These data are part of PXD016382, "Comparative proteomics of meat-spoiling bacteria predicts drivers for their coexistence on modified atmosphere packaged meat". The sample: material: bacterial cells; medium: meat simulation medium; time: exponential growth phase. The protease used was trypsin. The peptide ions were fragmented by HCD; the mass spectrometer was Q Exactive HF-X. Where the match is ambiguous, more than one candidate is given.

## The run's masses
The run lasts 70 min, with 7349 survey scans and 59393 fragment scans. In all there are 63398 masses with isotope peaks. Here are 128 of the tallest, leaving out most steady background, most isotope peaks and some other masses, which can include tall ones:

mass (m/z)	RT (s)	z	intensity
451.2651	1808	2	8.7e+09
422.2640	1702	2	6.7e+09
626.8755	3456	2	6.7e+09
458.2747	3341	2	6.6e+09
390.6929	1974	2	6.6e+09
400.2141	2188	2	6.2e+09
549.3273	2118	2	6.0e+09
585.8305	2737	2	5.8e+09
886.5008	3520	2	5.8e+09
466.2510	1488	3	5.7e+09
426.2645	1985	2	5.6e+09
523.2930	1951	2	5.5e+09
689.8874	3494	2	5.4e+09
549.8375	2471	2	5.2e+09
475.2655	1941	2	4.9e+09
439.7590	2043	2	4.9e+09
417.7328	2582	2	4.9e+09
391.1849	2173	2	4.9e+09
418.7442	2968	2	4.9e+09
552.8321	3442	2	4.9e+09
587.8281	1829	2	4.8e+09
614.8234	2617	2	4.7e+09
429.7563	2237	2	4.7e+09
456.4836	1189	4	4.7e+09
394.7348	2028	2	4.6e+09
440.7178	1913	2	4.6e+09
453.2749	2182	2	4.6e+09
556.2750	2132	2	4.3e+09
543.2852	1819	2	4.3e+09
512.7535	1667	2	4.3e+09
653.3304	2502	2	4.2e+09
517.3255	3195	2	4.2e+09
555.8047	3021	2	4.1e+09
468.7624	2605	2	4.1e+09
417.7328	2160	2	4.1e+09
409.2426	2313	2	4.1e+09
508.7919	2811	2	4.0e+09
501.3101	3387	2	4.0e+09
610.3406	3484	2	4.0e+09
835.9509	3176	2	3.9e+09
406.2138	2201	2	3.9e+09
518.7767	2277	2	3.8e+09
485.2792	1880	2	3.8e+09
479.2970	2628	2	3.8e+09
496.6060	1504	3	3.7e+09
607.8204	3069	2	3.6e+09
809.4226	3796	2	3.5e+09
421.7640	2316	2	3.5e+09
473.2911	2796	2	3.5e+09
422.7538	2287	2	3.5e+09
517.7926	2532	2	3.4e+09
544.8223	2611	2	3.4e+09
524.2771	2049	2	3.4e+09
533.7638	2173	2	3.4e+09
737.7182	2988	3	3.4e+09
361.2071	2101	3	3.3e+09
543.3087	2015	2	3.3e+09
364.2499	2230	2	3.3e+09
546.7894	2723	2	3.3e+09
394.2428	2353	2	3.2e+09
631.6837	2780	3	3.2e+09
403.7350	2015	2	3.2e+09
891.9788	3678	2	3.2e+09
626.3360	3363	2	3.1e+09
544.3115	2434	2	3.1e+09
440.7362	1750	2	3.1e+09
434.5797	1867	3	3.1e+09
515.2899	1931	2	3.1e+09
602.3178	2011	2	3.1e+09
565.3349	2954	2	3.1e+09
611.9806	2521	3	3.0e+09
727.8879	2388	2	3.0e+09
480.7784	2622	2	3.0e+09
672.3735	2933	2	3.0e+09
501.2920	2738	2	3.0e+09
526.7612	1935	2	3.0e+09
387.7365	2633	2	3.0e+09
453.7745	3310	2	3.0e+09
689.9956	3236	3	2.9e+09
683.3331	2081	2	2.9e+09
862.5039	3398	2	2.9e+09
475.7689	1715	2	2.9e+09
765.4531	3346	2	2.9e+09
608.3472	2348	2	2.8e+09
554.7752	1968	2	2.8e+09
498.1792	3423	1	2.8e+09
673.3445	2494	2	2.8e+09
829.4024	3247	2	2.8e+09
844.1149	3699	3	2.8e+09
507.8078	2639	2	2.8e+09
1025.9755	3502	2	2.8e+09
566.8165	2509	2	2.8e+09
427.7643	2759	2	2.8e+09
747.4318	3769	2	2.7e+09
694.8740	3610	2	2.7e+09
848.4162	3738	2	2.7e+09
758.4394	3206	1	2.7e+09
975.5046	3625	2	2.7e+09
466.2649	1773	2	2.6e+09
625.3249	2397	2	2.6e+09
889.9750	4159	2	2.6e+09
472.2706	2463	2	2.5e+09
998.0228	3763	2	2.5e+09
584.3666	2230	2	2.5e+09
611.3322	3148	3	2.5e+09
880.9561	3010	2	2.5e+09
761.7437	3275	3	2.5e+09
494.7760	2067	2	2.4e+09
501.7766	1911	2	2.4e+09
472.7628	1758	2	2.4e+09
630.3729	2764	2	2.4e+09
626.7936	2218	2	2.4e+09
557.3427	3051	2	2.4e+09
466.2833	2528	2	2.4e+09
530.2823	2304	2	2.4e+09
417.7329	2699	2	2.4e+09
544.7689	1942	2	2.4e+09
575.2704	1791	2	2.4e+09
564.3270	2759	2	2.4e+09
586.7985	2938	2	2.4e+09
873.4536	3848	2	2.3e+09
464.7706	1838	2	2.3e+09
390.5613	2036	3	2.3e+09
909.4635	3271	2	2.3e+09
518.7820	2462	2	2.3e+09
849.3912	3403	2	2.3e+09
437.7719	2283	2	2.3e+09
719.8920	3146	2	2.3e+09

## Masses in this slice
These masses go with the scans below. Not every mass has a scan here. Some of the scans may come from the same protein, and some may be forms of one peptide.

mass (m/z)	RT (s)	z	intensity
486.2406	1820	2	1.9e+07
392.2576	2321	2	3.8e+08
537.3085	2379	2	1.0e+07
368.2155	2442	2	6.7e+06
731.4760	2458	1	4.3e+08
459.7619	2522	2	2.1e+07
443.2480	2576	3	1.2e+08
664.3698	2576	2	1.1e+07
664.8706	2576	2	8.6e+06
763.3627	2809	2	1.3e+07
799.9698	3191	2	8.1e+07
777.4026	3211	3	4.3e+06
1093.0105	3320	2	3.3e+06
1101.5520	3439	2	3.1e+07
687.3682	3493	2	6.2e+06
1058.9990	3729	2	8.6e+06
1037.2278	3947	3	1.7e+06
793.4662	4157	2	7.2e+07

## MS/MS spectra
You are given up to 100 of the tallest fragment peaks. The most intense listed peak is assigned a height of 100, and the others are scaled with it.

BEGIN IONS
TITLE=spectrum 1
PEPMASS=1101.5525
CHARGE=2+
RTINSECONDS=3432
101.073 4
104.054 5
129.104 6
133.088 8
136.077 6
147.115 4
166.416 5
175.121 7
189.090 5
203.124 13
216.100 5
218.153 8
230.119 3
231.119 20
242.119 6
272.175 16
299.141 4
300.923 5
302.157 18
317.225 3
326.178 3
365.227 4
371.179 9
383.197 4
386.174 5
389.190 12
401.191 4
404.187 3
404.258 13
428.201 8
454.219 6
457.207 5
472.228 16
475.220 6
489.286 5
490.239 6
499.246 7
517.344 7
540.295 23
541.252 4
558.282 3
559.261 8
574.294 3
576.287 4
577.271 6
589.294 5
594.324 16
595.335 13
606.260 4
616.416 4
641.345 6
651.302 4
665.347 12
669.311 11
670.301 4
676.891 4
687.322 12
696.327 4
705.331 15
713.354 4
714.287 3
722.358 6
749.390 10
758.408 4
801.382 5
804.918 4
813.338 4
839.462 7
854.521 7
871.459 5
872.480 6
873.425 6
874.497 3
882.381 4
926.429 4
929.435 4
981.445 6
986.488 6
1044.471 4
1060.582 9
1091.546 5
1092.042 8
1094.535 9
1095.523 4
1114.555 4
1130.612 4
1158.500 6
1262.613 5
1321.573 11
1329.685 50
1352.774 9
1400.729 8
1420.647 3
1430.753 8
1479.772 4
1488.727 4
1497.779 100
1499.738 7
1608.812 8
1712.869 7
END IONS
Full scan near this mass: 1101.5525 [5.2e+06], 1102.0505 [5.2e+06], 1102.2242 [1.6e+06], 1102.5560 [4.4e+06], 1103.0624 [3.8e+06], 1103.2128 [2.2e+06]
Likeliest peptide: MVASTSQPAPGDWEEVLSVAK [99%]
Interpreted peaks: {"101.073": "imm Q", "104.054": "imm M", "129.104": "y1-H2O", "147.115": "y1", "189.090": "internal ST", "203.124": "a2", "216.100": "internal SQ", "218.153": "y2", "231.119": "b2", "302.157": "b3", "317.225": "y3", "371.179": "b4-H2O", "389.190": "b4", "404.258": "y4", "472.228": "b5-H2O", "490.239": "b5", "517.344": "y5", "559.261": "b6-H2O", "577.271": "b6", "616.416": "y6", "665.347": "y12 2+", "687.322": "b7-H2O", "705.331": "b7", "714.287": "internal PGDWEE", "749.390": "y14 2+", "873.425": "b9", "874.497": "y8", "1060.582": "y9", "1329.685": "y12", "1400.729": "y13", "1479.772": "y14-H2O", "1497.779": "y14", "1608.812": "y15-NH3", "1712.869": "y16"}

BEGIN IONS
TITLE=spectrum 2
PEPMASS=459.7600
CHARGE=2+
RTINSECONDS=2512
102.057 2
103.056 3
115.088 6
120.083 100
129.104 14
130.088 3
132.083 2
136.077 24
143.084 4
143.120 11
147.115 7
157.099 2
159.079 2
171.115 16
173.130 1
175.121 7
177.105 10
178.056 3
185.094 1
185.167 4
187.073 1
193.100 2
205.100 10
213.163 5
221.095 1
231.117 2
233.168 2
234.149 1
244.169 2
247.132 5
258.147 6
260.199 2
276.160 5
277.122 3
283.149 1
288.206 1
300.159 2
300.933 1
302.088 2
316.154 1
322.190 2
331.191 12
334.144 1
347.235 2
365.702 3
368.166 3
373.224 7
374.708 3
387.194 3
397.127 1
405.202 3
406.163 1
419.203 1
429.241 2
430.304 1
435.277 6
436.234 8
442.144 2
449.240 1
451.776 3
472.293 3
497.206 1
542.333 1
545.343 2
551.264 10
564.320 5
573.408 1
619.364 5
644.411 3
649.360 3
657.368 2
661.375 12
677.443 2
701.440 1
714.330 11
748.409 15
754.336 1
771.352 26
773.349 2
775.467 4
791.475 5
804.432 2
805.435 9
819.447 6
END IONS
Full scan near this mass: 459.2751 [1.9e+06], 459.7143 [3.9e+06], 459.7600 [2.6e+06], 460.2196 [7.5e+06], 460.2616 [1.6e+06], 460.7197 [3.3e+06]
Likeliest peptide: VASPEFLR [95%]
Interpreted peaks: {"102.057": "imm E", "120.083": "imm F", "143.120": "a2", "157.099": "internal SP-CO", "159.079": "internal AS", "171.115": "b2", "175.121": "y1", "185.094": "internal SP", "258.147": "b3", "277.122": "internal EF", "288.206": "y2", "331.191": "y5 2+", "365.702": "y6-H2O 2+", "374.708": "y6 2+", "435.277": "y3", "564.320": "y4", "661.375": "y5", "748.409": "y6", "819.447": "y7"}
Looks chimeric with: FGYDNFR (2+, m/z 459.71): b2 205.100, y2 322.190, b3 368.166, y3 436.234, y4 551.264, y5 714.330, y6 771.352

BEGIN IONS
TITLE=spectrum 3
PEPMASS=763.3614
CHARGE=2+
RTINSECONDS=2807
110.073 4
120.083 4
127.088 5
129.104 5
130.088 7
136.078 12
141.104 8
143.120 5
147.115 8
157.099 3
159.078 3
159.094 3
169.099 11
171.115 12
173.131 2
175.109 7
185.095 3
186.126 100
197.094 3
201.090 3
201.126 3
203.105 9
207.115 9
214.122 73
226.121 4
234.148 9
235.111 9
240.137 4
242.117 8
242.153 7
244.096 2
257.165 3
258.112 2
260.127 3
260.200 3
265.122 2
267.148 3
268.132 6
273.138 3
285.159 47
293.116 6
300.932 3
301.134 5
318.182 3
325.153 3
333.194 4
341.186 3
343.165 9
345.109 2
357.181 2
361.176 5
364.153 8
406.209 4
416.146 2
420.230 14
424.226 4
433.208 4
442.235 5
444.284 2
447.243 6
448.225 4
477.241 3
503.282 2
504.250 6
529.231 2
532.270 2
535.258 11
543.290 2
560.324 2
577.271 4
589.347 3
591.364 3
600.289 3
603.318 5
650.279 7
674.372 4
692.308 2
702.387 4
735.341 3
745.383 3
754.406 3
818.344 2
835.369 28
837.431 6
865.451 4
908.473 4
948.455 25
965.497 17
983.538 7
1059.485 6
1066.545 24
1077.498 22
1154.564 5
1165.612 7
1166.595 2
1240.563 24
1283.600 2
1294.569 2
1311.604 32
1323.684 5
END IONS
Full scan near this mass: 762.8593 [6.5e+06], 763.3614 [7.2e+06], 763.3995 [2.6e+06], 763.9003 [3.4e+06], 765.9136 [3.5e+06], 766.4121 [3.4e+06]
Likeliest peptide: NVAYELANDDWSK selected as M+1 [99%]
Interpreted peaks: {"129.104": "y1-H2O", "130.088": "y1-NH3", "136.078": "imm Y", "143.120": "internal VA-CO", "147.115": "y1", "159.094": "imm W", "171.115": "internal VA", "186.126": "a2", "197.094": "b2-NH3", "207.115": "internal AY-CO", "214.122": "b2", "234.148": "y2", "235.111": "internal AY", "257.165": "a3", "265.122": "internal YE-CO", "267.148": "b3-H2O", "268.132": "b3-NH3", "285.159": "b3", "293.116": "internal YE", "345.109": "internal NDD", "364.153": "internal AYE", "416.146": "internal ANDD", "420.230": "y3", "448.225": "b4", "477.241": "internal AYEL", "535.258": "y4", "577.271": "b5", "818.344": "y7-NH3", "835.369": "y7", "948.455": "y8", "1059.485": "y9-H2O", "1077.498": "y9", "1240.563": "y10", "1294.569": "y11-NH3", "1311.604": "y11"}

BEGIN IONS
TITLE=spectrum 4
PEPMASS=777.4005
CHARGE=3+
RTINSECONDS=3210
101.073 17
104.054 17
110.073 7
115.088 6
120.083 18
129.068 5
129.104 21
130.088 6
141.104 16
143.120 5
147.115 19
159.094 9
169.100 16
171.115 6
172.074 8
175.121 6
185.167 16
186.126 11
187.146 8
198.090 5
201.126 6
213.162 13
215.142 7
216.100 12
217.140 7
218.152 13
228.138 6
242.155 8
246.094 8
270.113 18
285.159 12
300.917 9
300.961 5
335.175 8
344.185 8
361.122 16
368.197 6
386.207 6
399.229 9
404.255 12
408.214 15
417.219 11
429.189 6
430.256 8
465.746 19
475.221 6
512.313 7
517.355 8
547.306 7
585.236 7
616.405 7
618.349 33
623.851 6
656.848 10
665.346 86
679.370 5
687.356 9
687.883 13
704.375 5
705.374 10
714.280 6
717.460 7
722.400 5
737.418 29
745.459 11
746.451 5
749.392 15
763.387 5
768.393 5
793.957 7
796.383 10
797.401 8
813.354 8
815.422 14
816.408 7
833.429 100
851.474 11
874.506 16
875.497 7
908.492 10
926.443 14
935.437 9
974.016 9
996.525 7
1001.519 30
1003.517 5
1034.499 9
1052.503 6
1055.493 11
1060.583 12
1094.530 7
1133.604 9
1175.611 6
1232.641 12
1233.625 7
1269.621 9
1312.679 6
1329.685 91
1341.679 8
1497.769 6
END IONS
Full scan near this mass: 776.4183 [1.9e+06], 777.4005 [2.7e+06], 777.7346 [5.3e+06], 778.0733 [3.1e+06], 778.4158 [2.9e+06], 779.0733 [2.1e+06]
Against scan 1, the neutral mass is about 128.09 Da heavier. The peaks in common include scan 1's y4, y6, y8, y9, y12, y12 2+, y14 and y14 2+. Moved by the same mass: scan 1's b3 to 430.256 (b4 here), b6 to 705.374 (b7 here), b7 to 833.429 (b8 here), b9 to 1001.519 (b10 here).
Likeliest peptide: KMVASTSQPAPGDWEEVLSVAK [90%]
Interpreted peaks: {"101.073": "imm Q", "104.054": "imm M", "129.104": "y1-H2O", "130.088": "y1-NH3", "141.104": "internal PA-CO", "143.120": "internal VA-CO", "147.115": "y1", "159.094": "imm W", "169.100": "internal PA", "171.115": "internal VA", "185.167": "internal VL-CO", "198.090": "internal SQ-H2O", "201.126": "y2-NH3", "213.162": "internal VL", "216.100": "internal SQ", "218.152": "y2", "270.113": "internal PGD", "344.185": "b7-H2O 2+", "404.255": "y4", "408.214": "b8-H2O 2+", "417.219": "b8 2+", "430.256": "b4", "465.746": "b9 2+", "585.236": "internal PGDWE", "616.405": "y6", "665.346": "y12 2+", "687.356": "b7-H2O", "705.374": "b7", "714.280": "internal PGDWEE", "745.459": "y7", "749.392": "y14 2+", "815.422": "b8-H2O", "816.408": "b8-NH3", "833.429": "b8", "874.506": "y8", "1001.519": "b10", "1060.583": "y9", "1175.611": "y10", "1232.641": "y11", "1329.685": "y12", "1497.769": "y14"}

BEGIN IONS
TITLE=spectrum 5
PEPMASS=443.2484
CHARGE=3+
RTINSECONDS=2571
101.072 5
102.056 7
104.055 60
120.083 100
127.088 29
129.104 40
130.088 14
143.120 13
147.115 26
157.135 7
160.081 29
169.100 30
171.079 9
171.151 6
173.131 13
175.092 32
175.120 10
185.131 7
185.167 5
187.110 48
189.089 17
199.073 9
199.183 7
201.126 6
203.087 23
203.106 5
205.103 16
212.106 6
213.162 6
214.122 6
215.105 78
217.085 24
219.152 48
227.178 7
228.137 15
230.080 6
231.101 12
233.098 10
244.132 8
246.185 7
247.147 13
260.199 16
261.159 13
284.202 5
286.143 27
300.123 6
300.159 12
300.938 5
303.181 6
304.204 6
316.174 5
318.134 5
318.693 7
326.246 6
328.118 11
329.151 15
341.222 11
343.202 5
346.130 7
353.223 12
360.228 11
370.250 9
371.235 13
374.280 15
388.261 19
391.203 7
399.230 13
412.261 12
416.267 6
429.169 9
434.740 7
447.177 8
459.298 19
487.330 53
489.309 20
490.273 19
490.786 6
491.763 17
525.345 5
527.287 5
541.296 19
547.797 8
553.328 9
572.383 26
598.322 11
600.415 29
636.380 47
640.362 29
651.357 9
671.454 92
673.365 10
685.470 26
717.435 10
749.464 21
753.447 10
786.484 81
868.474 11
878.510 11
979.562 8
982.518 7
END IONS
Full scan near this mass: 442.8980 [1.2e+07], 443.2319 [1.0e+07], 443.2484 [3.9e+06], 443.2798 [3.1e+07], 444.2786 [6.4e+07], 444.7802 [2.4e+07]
Likeliest peptide: FVVNDISHLQR [99%]
Interpreted peaks: {"101.072": "imm Q", "120.083": "imm F", "175.120": "y1", "219.152": "a2", "247.147": "b2", "303.181": "y2", "416.267": "y3", "434.740": "y7 2+", "491.763": "y8 2+", "541.296": "y9 2+", "553.328": "y4", "640.362": "y5", "753.447": "y6", "868.474": "y7", "982.518": "y8"}
Looks chimeric with: VDALVQIK (2+, m/z 443.28): y1 147.115, b2 215.105, y2 260.199, b3 286.143, y3 388.261, b4 399.230, y4 487.330, y5 600.415, y6 671.454, y7 786.484

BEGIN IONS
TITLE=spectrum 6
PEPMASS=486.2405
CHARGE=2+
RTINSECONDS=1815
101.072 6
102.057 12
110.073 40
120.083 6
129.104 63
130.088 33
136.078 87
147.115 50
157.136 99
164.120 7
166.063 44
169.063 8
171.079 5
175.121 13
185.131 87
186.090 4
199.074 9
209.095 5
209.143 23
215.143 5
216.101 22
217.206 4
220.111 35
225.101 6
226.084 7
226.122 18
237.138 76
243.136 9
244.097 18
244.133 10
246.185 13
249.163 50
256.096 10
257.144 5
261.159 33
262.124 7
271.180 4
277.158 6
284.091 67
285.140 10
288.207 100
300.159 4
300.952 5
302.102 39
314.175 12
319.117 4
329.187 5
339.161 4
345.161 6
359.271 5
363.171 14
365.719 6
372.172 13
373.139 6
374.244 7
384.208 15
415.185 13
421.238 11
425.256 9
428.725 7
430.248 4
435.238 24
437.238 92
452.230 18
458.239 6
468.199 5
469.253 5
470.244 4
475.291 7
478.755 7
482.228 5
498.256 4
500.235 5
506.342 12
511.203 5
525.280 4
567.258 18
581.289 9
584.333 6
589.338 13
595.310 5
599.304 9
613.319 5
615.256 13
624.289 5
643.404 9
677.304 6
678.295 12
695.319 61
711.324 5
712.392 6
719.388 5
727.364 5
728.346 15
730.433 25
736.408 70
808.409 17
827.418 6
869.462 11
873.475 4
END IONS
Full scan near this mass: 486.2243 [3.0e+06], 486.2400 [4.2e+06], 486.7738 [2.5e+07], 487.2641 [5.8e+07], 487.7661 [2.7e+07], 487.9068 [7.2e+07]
Likeliest peptide: YLQDNYR [99%]
Interpreted peaks: {"101.072": "imm Q", "136.078": "imm Y", "175.121": "y1", "249.163": "a2", "277.158": "b2", "339.161": "y5-H2O 2+", "452.230": "y3", "567.258": "y4", "677.304": "y5-H2O", "678.295": "y5-NH3", "695.319": "y5", "808.409": "y6"}

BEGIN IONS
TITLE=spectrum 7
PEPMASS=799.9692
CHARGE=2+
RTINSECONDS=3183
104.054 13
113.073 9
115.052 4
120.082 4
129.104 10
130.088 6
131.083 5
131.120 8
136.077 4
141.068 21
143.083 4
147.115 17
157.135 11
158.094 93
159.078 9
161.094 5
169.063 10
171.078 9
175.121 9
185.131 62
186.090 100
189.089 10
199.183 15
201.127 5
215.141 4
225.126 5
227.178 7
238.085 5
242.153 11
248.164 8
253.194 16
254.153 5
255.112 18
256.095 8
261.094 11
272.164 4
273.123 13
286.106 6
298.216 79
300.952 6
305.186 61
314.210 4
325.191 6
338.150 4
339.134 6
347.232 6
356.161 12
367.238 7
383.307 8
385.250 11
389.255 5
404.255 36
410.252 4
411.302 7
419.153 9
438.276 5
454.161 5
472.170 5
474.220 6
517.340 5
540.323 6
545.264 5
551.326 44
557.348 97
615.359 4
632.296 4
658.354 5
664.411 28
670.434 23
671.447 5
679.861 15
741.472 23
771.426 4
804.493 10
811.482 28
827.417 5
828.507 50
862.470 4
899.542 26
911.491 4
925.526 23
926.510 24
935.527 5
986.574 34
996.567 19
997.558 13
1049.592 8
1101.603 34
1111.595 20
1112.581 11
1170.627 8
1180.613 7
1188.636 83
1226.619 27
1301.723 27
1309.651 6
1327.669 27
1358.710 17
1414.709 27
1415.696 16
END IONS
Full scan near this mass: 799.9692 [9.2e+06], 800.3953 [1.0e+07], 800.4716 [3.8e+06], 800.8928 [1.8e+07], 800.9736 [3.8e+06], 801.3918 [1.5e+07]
Likeliest peptide: IAIISDSASAIPATIR [99%]
Interpreted peaks: {"131.083": "internal SA-CO", "141.068": "internal SA-H2O", "157.135": "a2", "158.094": "y1-NH3", "159.078": "internal SA", "175.121": "y1", "185.131": "b2", "199.183": "internal II-CO", "201.127": "internal IS", "215.141": "internal TI", "227.178": "internal II", "254.153": "internal SAI-H2O", "272.164": "internal SAI", "298.216": "b3", "314.210": "internal IIS", "383.307": "a4", "385.250": "internal AIIS", "389.255": "y3", "411.302": "b4", "540.323": "y5-NH3", "557.348": "y5", "670.434": "y6", "741.472": "y7", "811.482": "y8-NH3", "828.507": "y8", "899.542": "y9", "911.491": "b10-H2O", "986.574": "y10", "1101.603": "y11", "1170.627": "y12-H2O", "1188.636": "y12", "1301.723": "y13"}
Looks chimeric with: NASTDDANFLFVGTK (2+, m/z 800.40): y1 147.115, b2 186.090, y2 248.164, b3 273.123, y3 305.186, y4 404.255, y5 551.326, y6 664.411, y8 925.526, y9 996.567, y10 1111.595, y11 1226.619, y12 1327.669, y13 1414.709

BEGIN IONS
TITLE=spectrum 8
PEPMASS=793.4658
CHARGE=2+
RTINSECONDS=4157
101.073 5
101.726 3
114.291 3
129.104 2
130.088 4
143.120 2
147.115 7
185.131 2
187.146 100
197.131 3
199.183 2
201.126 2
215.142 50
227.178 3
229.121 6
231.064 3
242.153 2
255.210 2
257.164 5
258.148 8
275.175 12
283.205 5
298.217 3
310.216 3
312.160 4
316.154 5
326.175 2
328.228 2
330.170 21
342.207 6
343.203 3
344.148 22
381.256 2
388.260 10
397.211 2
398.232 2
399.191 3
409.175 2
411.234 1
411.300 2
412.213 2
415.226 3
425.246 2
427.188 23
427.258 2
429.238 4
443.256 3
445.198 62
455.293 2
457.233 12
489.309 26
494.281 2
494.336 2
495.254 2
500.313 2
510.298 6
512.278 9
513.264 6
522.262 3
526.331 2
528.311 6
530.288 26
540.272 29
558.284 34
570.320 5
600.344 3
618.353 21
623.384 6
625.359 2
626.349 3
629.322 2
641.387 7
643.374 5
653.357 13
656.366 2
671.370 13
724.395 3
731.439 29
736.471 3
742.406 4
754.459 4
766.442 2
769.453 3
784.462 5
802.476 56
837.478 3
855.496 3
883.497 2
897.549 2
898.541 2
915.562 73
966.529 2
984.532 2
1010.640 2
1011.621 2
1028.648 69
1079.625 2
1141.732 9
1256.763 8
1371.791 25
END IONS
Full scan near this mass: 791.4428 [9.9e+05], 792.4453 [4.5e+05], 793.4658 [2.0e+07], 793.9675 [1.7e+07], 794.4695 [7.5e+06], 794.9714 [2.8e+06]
Likeliest peptide: TLDDIIIALETLQK [99%]
Interpreted peaks: {"101.073": "imm Q", "129.104": "y1-H2O", "130.088": "y1-NH3", "147.115": "y1", "185.131": "internal IA", "187.146": "a2", "197.131": "b2-H2O", "199.183": "internal II-CO", "201.126": "internal LD-CO", "215.142": "b2", "227.178": "internal II", "229.121": "internal LD", "231.064": "internal DD", "242.153": "internal LQ", "257.164": "y2-H2O", "258.148": "y2-NH3", "275.175": "y2", "298.217": "internal IIA", "312.160": "b3-H2O", "330.170": "b3", "342.207": "internal DII", "343.203": "internal TLQ", "344.148": "internal LDD", "388.260": "y3", "411.300": "internal IIIA", "415.226": "internal ALET", "427.188": "b4-H2O", "427.258": "internal IALE", "445.198": "b4", "455.293": "internal DIII", "457.233": "internal LDDI", "489.309": "y4", "530.288": "a5", "540.272": "b5-H2O", "558.284": "b5", "600.344": "y5-H2O", "618.353": "y5", "643.374": "a6", "653.357": "b6-H2O", "671.370": "b6", "731.439": "y6", "766.442": "b7-H2O", "784.462": "precursor-H2O 2+", "802.476": "y7", "837.478": "b8-H2O", "855.496": "b8", "897.549": "y8-H2O", "898.541": "y8-NH3", "915.562": "y8", "1010.640": "y9-H2O", "1011.621": "y9-NH3", "1028.648": "y9", "1141.732": "y10", "1256.763": "y11", "1371.791": "y12"}

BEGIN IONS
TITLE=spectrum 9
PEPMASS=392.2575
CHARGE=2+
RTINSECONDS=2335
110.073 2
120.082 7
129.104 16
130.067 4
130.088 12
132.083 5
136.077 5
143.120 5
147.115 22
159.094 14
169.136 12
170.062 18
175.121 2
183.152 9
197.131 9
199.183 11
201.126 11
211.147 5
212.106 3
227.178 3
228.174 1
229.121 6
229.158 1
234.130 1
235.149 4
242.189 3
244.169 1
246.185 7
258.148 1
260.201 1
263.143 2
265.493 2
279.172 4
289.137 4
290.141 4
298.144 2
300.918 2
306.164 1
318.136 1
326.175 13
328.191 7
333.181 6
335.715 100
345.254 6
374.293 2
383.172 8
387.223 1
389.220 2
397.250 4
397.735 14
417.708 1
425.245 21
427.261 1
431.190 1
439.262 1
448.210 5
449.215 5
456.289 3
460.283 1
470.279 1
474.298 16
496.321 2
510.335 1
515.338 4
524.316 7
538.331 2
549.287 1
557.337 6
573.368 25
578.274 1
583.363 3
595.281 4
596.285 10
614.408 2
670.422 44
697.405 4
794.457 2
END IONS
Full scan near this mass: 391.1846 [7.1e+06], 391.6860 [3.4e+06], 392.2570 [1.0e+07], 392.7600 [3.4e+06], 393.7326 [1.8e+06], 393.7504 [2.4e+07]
Likeliest peptide: IIPDVVK [99%]
Interpreted peaks: {"129.104": "y1-H2O", "130.088": "y1-NH3", "147.115": "y1", "199.183": "a2", "227.178": "b2", "228.174": "y2-H2O", "229.158": "y2-NH3", "246.185": "y2", "279.172": "y5 2+", "326.175": "internal IPD", "335.715": "y6 2+", "345.254": "y3", "425.245": "internal IPDV", "439.262": "b4", "460.283": "y4", "510.335": "a5", "538.331": "b5", "557.337": "y5", "670.422": "y6"}

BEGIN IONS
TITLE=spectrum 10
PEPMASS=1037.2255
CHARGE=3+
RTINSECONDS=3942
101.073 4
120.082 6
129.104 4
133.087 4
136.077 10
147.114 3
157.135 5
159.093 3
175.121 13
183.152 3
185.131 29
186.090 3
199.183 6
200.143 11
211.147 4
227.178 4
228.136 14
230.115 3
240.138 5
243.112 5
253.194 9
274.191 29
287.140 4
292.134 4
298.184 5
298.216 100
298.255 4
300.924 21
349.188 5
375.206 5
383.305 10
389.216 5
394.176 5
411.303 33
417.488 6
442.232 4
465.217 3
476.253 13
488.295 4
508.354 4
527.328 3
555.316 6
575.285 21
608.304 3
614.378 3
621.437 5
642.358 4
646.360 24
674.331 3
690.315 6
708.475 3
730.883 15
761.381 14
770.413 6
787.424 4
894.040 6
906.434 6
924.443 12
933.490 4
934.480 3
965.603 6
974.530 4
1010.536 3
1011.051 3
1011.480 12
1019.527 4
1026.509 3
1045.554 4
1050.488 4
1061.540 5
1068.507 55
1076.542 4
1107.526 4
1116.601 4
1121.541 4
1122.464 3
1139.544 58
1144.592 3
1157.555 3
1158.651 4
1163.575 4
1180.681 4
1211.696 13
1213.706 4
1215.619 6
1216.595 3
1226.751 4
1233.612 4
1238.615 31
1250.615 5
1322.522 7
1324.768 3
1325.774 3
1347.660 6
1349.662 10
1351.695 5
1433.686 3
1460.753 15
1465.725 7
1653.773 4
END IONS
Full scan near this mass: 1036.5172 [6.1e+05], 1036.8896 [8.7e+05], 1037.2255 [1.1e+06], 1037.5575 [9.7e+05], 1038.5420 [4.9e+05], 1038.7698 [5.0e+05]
Likeliest peptide: ALIIPISSGISGAYQTANLVAGSYDGLSDVR selected as M+1 [95%]
Interpreted peaks: {"101.073": "imm Q", "136.077": "imm Y", "157.135": "a2", "175.121": "y1", "183.152": "internal IP-CO", "185.131": "b2", "186.090": "internal AN", "199.183": "internal LI-CO", "200.143": "internal NL-CO", "211.147": "internal IP", "227.178": "internal LI", "228.136": "internal NL", "230.115": "y4-NH3 2+", "274.191": "y2", "287.140": "internal TAN", "292.134": "internal YQ", "298.216": "b3", "383.305": "a4", "389.216": "y3", "411.303": "b4", "442.232": "internal PISSG", "476.253": "y4", "508.354": "b5", "555.316": "internal PISSGI", "621.437": "b6", "646.360": "y6", "708.475": "b7", "761.381": "y7", "906.434": "y8-H2O", "924.443": "y8", "965.603": "b10", "1011.480": "y9", "1050.488": "y10-H2O", "1068.507": "y10", "1121.541": "y11-H2O", "1139.544": "y11", "1157.555": "y23 2+", "1180.681": "b13", "1238.615": "y12", "1325.774": "b14-H2O", "1349.662": "y27 2+", "1351.695": "y13", "1465.725": "y14"}

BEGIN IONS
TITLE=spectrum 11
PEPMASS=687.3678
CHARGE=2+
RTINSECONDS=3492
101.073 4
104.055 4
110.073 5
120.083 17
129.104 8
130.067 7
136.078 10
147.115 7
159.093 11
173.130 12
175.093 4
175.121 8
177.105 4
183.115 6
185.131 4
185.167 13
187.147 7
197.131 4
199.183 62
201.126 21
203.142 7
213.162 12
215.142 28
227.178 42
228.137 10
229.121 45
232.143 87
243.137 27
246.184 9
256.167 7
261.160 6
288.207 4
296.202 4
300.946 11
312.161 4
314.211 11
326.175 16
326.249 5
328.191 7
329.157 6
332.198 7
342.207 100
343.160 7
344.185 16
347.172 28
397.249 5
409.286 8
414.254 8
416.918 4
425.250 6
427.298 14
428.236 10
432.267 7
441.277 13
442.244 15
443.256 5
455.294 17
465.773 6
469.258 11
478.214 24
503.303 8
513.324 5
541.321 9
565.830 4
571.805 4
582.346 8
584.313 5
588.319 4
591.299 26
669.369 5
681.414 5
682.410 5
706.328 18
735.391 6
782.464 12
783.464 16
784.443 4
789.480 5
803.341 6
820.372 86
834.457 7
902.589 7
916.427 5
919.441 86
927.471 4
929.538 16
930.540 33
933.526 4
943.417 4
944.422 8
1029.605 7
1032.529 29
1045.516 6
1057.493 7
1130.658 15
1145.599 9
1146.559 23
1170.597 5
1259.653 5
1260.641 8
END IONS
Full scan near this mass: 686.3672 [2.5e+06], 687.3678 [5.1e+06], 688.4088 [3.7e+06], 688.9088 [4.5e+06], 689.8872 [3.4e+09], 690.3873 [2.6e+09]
Likeliest peptide: LDLLVNDIMN[Deamidated]GR [99%]
Interpreted peaks: {"104.055": "imm M", "175.121": "y1", "185.167": "internal LV-CO", "199.183": "internal LL-CO", "201.126": "a2", "213.162": "internal LV", "227.178": "internal LL", "229.121": "b2", "232.143": "y2", "314.211": "a3", "326.249": "internal LLV", "342.207": "b3", "347.172": "y3", "427.298": "a4", "441.277": "internal DLLV", "455.294": "b4", "478.214": "y4", "591.299": "y5", "706.328": "y6", "803.341": "y7-NH3", "820.372": "y7", "919.441": "y8", "1032.529": "y9", "1260.641": "y11"}

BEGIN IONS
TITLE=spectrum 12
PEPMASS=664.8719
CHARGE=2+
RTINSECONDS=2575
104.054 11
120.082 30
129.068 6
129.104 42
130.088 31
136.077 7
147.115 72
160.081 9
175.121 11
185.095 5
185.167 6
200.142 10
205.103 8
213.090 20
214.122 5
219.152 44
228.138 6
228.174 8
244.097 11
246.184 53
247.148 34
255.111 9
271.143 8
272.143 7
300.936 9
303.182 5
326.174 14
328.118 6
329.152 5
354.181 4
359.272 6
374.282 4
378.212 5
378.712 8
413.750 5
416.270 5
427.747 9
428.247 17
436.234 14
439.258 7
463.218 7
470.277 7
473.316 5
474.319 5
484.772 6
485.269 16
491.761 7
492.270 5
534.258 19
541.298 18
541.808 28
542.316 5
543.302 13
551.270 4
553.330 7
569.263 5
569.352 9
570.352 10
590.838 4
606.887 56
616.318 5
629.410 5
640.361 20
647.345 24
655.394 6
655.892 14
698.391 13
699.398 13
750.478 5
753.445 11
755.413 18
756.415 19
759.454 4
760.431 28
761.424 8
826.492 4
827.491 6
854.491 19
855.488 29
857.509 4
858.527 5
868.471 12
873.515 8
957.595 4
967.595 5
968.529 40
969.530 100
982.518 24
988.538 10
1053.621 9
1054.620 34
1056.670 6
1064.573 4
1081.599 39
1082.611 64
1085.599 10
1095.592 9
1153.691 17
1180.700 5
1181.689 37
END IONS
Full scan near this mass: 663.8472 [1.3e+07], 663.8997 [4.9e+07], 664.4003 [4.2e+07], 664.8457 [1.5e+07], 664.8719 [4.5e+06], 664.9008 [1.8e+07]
Likeliest peptide: FVVNDISHLQR selected as M+1 [90%]
Interpreted peaks: {"120.082": "imm F", "175.121": "y1", "219.152": "a2", "247.148": "b2", "303.182": "y2", "416.270": "y3", "491.761": "y8 2+", "541.298": "y9 2+", "553.330": "y4", "590.838": "y10 2+", "640.361": "y5", "753.445": "y6", "868.471": "y7", "982.518": "y8", "1064.573": "y9-NH3", "1081.599": "y9", "1082.611": "y9 M+1"}

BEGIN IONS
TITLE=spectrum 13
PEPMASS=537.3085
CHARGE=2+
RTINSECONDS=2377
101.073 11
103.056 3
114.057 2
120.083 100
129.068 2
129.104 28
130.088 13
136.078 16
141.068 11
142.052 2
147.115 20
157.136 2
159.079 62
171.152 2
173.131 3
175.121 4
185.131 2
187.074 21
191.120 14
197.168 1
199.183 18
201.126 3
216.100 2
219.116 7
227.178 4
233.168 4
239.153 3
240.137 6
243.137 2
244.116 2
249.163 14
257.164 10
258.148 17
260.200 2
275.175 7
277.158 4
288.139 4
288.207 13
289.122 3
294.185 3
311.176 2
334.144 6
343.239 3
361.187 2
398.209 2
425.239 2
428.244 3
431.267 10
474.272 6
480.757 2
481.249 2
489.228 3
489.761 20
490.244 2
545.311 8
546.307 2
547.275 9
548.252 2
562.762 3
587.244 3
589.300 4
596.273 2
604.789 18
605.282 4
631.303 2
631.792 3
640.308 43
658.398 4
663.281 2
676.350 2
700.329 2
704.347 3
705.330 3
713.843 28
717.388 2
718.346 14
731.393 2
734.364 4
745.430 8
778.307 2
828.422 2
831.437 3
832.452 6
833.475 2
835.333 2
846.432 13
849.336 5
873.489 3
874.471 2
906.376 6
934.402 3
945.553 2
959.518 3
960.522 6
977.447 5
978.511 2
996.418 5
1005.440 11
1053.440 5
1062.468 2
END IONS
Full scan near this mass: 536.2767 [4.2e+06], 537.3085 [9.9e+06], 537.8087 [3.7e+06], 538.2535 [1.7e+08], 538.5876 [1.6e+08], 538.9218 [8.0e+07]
Likeliest peptide: ISQSIAADIR [90%]
Interpreted peaks: {"101.073": "imm Q", "173.131": "a2", "175.121": "y1", "201.126": "b2", "288.207": "y2", "311.176": "b3-H2O", "398.209": "b4-H2O", "428.244": "y8-H2O 2+", "474.272": "y4", "545.311": "y5", "658.398": "y6", "745.430": "y7", "873.489": "y8", "960.522": "y9"}

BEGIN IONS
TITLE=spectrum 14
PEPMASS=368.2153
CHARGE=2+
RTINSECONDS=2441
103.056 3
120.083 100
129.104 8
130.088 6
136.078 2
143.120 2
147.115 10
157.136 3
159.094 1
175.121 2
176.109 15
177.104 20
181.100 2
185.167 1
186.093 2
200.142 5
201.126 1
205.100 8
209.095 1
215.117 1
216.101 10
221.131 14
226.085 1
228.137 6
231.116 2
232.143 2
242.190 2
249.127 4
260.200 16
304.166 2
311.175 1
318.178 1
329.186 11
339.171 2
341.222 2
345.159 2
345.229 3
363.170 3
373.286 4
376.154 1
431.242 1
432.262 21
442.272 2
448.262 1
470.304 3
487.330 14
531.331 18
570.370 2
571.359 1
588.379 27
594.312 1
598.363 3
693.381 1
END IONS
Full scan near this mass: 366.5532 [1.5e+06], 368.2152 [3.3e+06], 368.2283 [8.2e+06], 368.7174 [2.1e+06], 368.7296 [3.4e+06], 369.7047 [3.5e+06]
Likeliest peptide: GFVSLGR [95%]
Interpreted peaks: {"120.083": "imm F", "175.121": "y1", "177.104": "a2", "201.126": "internal SL", "205.100": "b2", "215.117": "y2-NH3", "232.143": "y2", "304.166": "b3", "345.229": "y3", "432.262": "y4", "531.331": "y5"}

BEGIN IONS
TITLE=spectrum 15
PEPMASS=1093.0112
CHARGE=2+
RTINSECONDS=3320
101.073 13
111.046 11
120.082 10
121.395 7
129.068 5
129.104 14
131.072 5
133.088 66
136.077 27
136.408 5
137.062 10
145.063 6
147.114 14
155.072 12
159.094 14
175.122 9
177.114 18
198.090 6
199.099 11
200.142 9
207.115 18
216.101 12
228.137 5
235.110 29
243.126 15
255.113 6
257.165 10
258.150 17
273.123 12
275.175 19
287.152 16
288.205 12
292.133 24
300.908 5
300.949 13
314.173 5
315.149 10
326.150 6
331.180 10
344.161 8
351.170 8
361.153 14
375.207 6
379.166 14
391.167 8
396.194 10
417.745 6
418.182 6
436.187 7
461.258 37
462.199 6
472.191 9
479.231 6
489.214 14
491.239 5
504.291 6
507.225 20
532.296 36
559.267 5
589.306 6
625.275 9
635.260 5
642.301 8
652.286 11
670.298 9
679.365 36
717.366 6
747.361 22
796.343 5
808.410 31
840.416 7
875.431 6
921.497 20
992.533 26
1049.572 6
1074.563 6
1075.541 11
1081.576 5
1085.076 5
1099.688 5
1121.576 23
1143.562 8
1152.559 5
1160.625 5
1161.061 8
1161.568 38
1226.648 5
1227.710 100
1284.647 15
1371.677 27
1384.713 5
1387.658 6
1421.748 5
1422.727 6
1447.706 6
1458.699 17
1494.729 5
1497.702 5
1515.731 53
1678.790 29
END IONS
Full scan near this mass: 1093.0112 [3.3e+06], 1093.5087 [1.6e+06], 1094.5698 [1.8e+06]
Likeliest peptide: YAGSQYGSSYEALEFAWQK [99%]
Interpreted peaks: {"101.073": "imm Q", "120.082": "imm F", "129.068": "internal AG", "129.104": "y1-H2O", "136.077": "imm Y", "145.063": "internal GS", "147.114": "y1", "159.094": "imm W", "198.090": "internal SQ-H2O", "207.115": "a2", "216.101": "internal SQ", "235.110": "b2", "255.113": "internal GSQ-H2O", "257.165": "y2-H2O", "258.150": "y2-NH3", "273.123": "internal GSQ", "275.175": "y2", "287.152": "internal WQ-CO", "292.133": "b3", "314.173": "internal EAL", "315.149": "internal WQ", "344.161": "internal AGSQ", "351.170": "a4", "361.153": "b4-H2O", "379.166": "b4", "436.187": "internal GSQY", "461.258": "y3", "479.231": "a5", "489.214": "b5-H2O", "507.225": "b5", "532.296": "y4", "642.301": "a6", "652.286": "b6-H2O", "670.298": "b6", "679.365": "y5", "796.343": "b8-H2O", "808.410": "y6", "921.497": "y7", "992.533": "y8", "1121.576": "y9", "1284.647": "y10", "1371.677": "y11", "1458.699": "y12", "1515.731": "y13", "1678.790": "y14"}

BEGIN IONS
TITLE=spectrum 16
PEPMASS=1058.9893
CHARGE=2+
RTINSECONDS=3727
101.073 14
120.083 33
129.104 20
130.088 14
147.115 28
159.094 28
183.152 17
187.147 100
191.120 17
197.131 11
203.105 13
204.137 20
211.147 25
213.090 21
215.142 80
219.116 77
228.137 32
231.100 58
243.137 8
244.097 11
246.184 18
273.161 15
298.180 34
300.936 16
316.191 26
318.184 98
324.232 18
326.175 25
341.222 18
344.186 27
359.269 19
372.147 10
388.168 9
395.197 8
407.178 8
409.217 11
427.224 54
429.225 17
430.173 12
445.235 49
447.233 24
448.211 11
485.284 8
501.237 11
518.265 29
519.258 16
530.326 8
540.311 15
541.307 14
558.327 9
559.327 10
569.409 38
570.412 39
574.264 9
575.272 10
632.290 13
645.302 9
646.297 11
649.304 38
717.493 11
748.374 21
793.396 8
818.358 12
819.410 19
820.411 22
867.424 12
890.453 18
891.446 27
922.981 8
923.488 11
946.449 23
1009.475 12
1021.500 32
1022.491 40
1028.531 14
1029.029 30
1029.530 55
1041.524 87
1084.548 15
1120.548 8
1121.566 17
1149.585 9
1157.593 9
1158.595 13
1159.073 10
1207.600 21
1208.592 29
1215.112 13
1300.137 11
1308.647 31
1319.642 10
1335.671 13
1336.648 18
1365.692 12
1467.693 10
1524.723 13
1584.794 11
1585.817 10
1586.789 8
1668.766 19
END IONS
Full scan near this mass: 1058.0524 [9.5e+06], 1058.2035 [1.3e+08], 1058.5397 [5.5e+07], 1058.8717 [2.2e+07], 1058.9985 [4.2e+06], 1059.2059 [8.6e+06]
Likeliest peptide: FAVMGSGMQ[Deamidated]SVMAAVMAENGK [95%]
Interpreted peaks: {"120.083": "imm F", "129.104": "y1-H2O", "130.088": "y1-NH3", "147.115": "y1", "191.120": "a2", "204.137": "y2", "219.116": "b2", "318.184": "b3", "447.233": "y4", "501.237": "y5-NH3", "518.265": "y5", "575.272": "b6-H2O", "632.290": "b7-H2O", "649.304": "y6", "748.374": "y7", "819.410": "y8", "890.453": "y9", "1021.500": "y10", "1120.548": "y11", "1207.600": "y12", "1336.648": "y13", "1467.693": "y14", "1524.723": "y15", "1668.766": "y17"}

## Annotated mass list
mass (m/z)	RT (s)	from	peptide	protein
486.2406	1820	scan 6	YLQDNYR	AAA family ATPase (A0A9Q3SW21)
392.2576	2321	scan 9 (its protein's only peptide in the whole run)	IIPDVVK	PTS sugar transporter (A0A1D2LPF7) (rests on one peptide)
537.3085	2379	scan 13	ISQSIAADIR	ABC transporter ATP-binding protein (A0A9Q3XT61)
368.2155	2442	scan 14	GFVSLGR	ABC transporter ATP-binding protein (A0A9Q3XT61)
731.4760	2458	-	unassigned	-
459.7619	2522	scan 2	VASPEFLR	AAA family ATPase (A0A9Q3SW21)
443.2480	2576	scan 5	FVVNDISHLQR	DegV family protein (A0A9Q3SYF3)
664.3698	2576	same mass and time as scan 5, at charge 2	FVVNDISHLQR	DegV family protein (A0A9Q3SYF3)
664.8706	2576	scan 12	FVVNDISHLQR selected as M+1	DegV family protein (A0A9Q3SYF3)
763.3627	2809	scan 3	NVAYELANDDWSK selected as M+1	AAA family ATPase (A0A9Q3SW21)
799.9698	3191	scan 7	IAIISDSASAIPATIR	DegV family protein (A0A9Q3SYF3)
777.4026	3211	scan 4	KMVASTSQPAPGDWEEVLSVAK	DegV family protein (A0A9Q3SYF3)
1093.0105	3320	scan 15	YAGSQYGSSYEALEFAWQK	a variant or close relative of AAA family ATPase (A0A9Q3SW21)
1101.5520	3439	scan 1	MVASTSQPAPGDWEEVLSVAK	DegV family protein (A0A9Q3SYF3)
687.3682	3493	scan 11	LDLLVNDIMN[Deamidated]GR	AAA family ATPase (A0A9Q3SW21)
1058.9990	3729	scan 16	FAVMGSGMQ[Deamidated]SVMAAVMAENGK	DegV family protein (A0A9Q3SYF3)
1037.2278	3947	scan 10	ALIIPISSGISGAYQTANLVAGSYDGLSDVR selected as M+1	DegV family protein (A0A9Q3SYF3)
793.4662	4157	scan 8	TLDDIIIALETLQK	DegV family protein (A0A9Q3SYF3)

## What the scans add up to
- Scans 1, 4, 5, 7, 8, 10, 12 and 16: 7 peptides of DegV family protein (C122C_1288, A0A9Q3SYF3). These scans cover residues 4-19, 58-79, 86-116, 122-156 and 162-172 of its 293 residues.
- Scans 2, 3, 6, 11 and 15: 5 peptides of AAA family ATPase (C122C_0185, A0A9Q3SW21) or of its close relatives.
- Scans 13 and 14: 2 peptides of ABC transporter ATP-binding protein (C122C_0972, A0A9Q3XT61). These scans cover residues 79-88 and 298-304 of its 572 residues.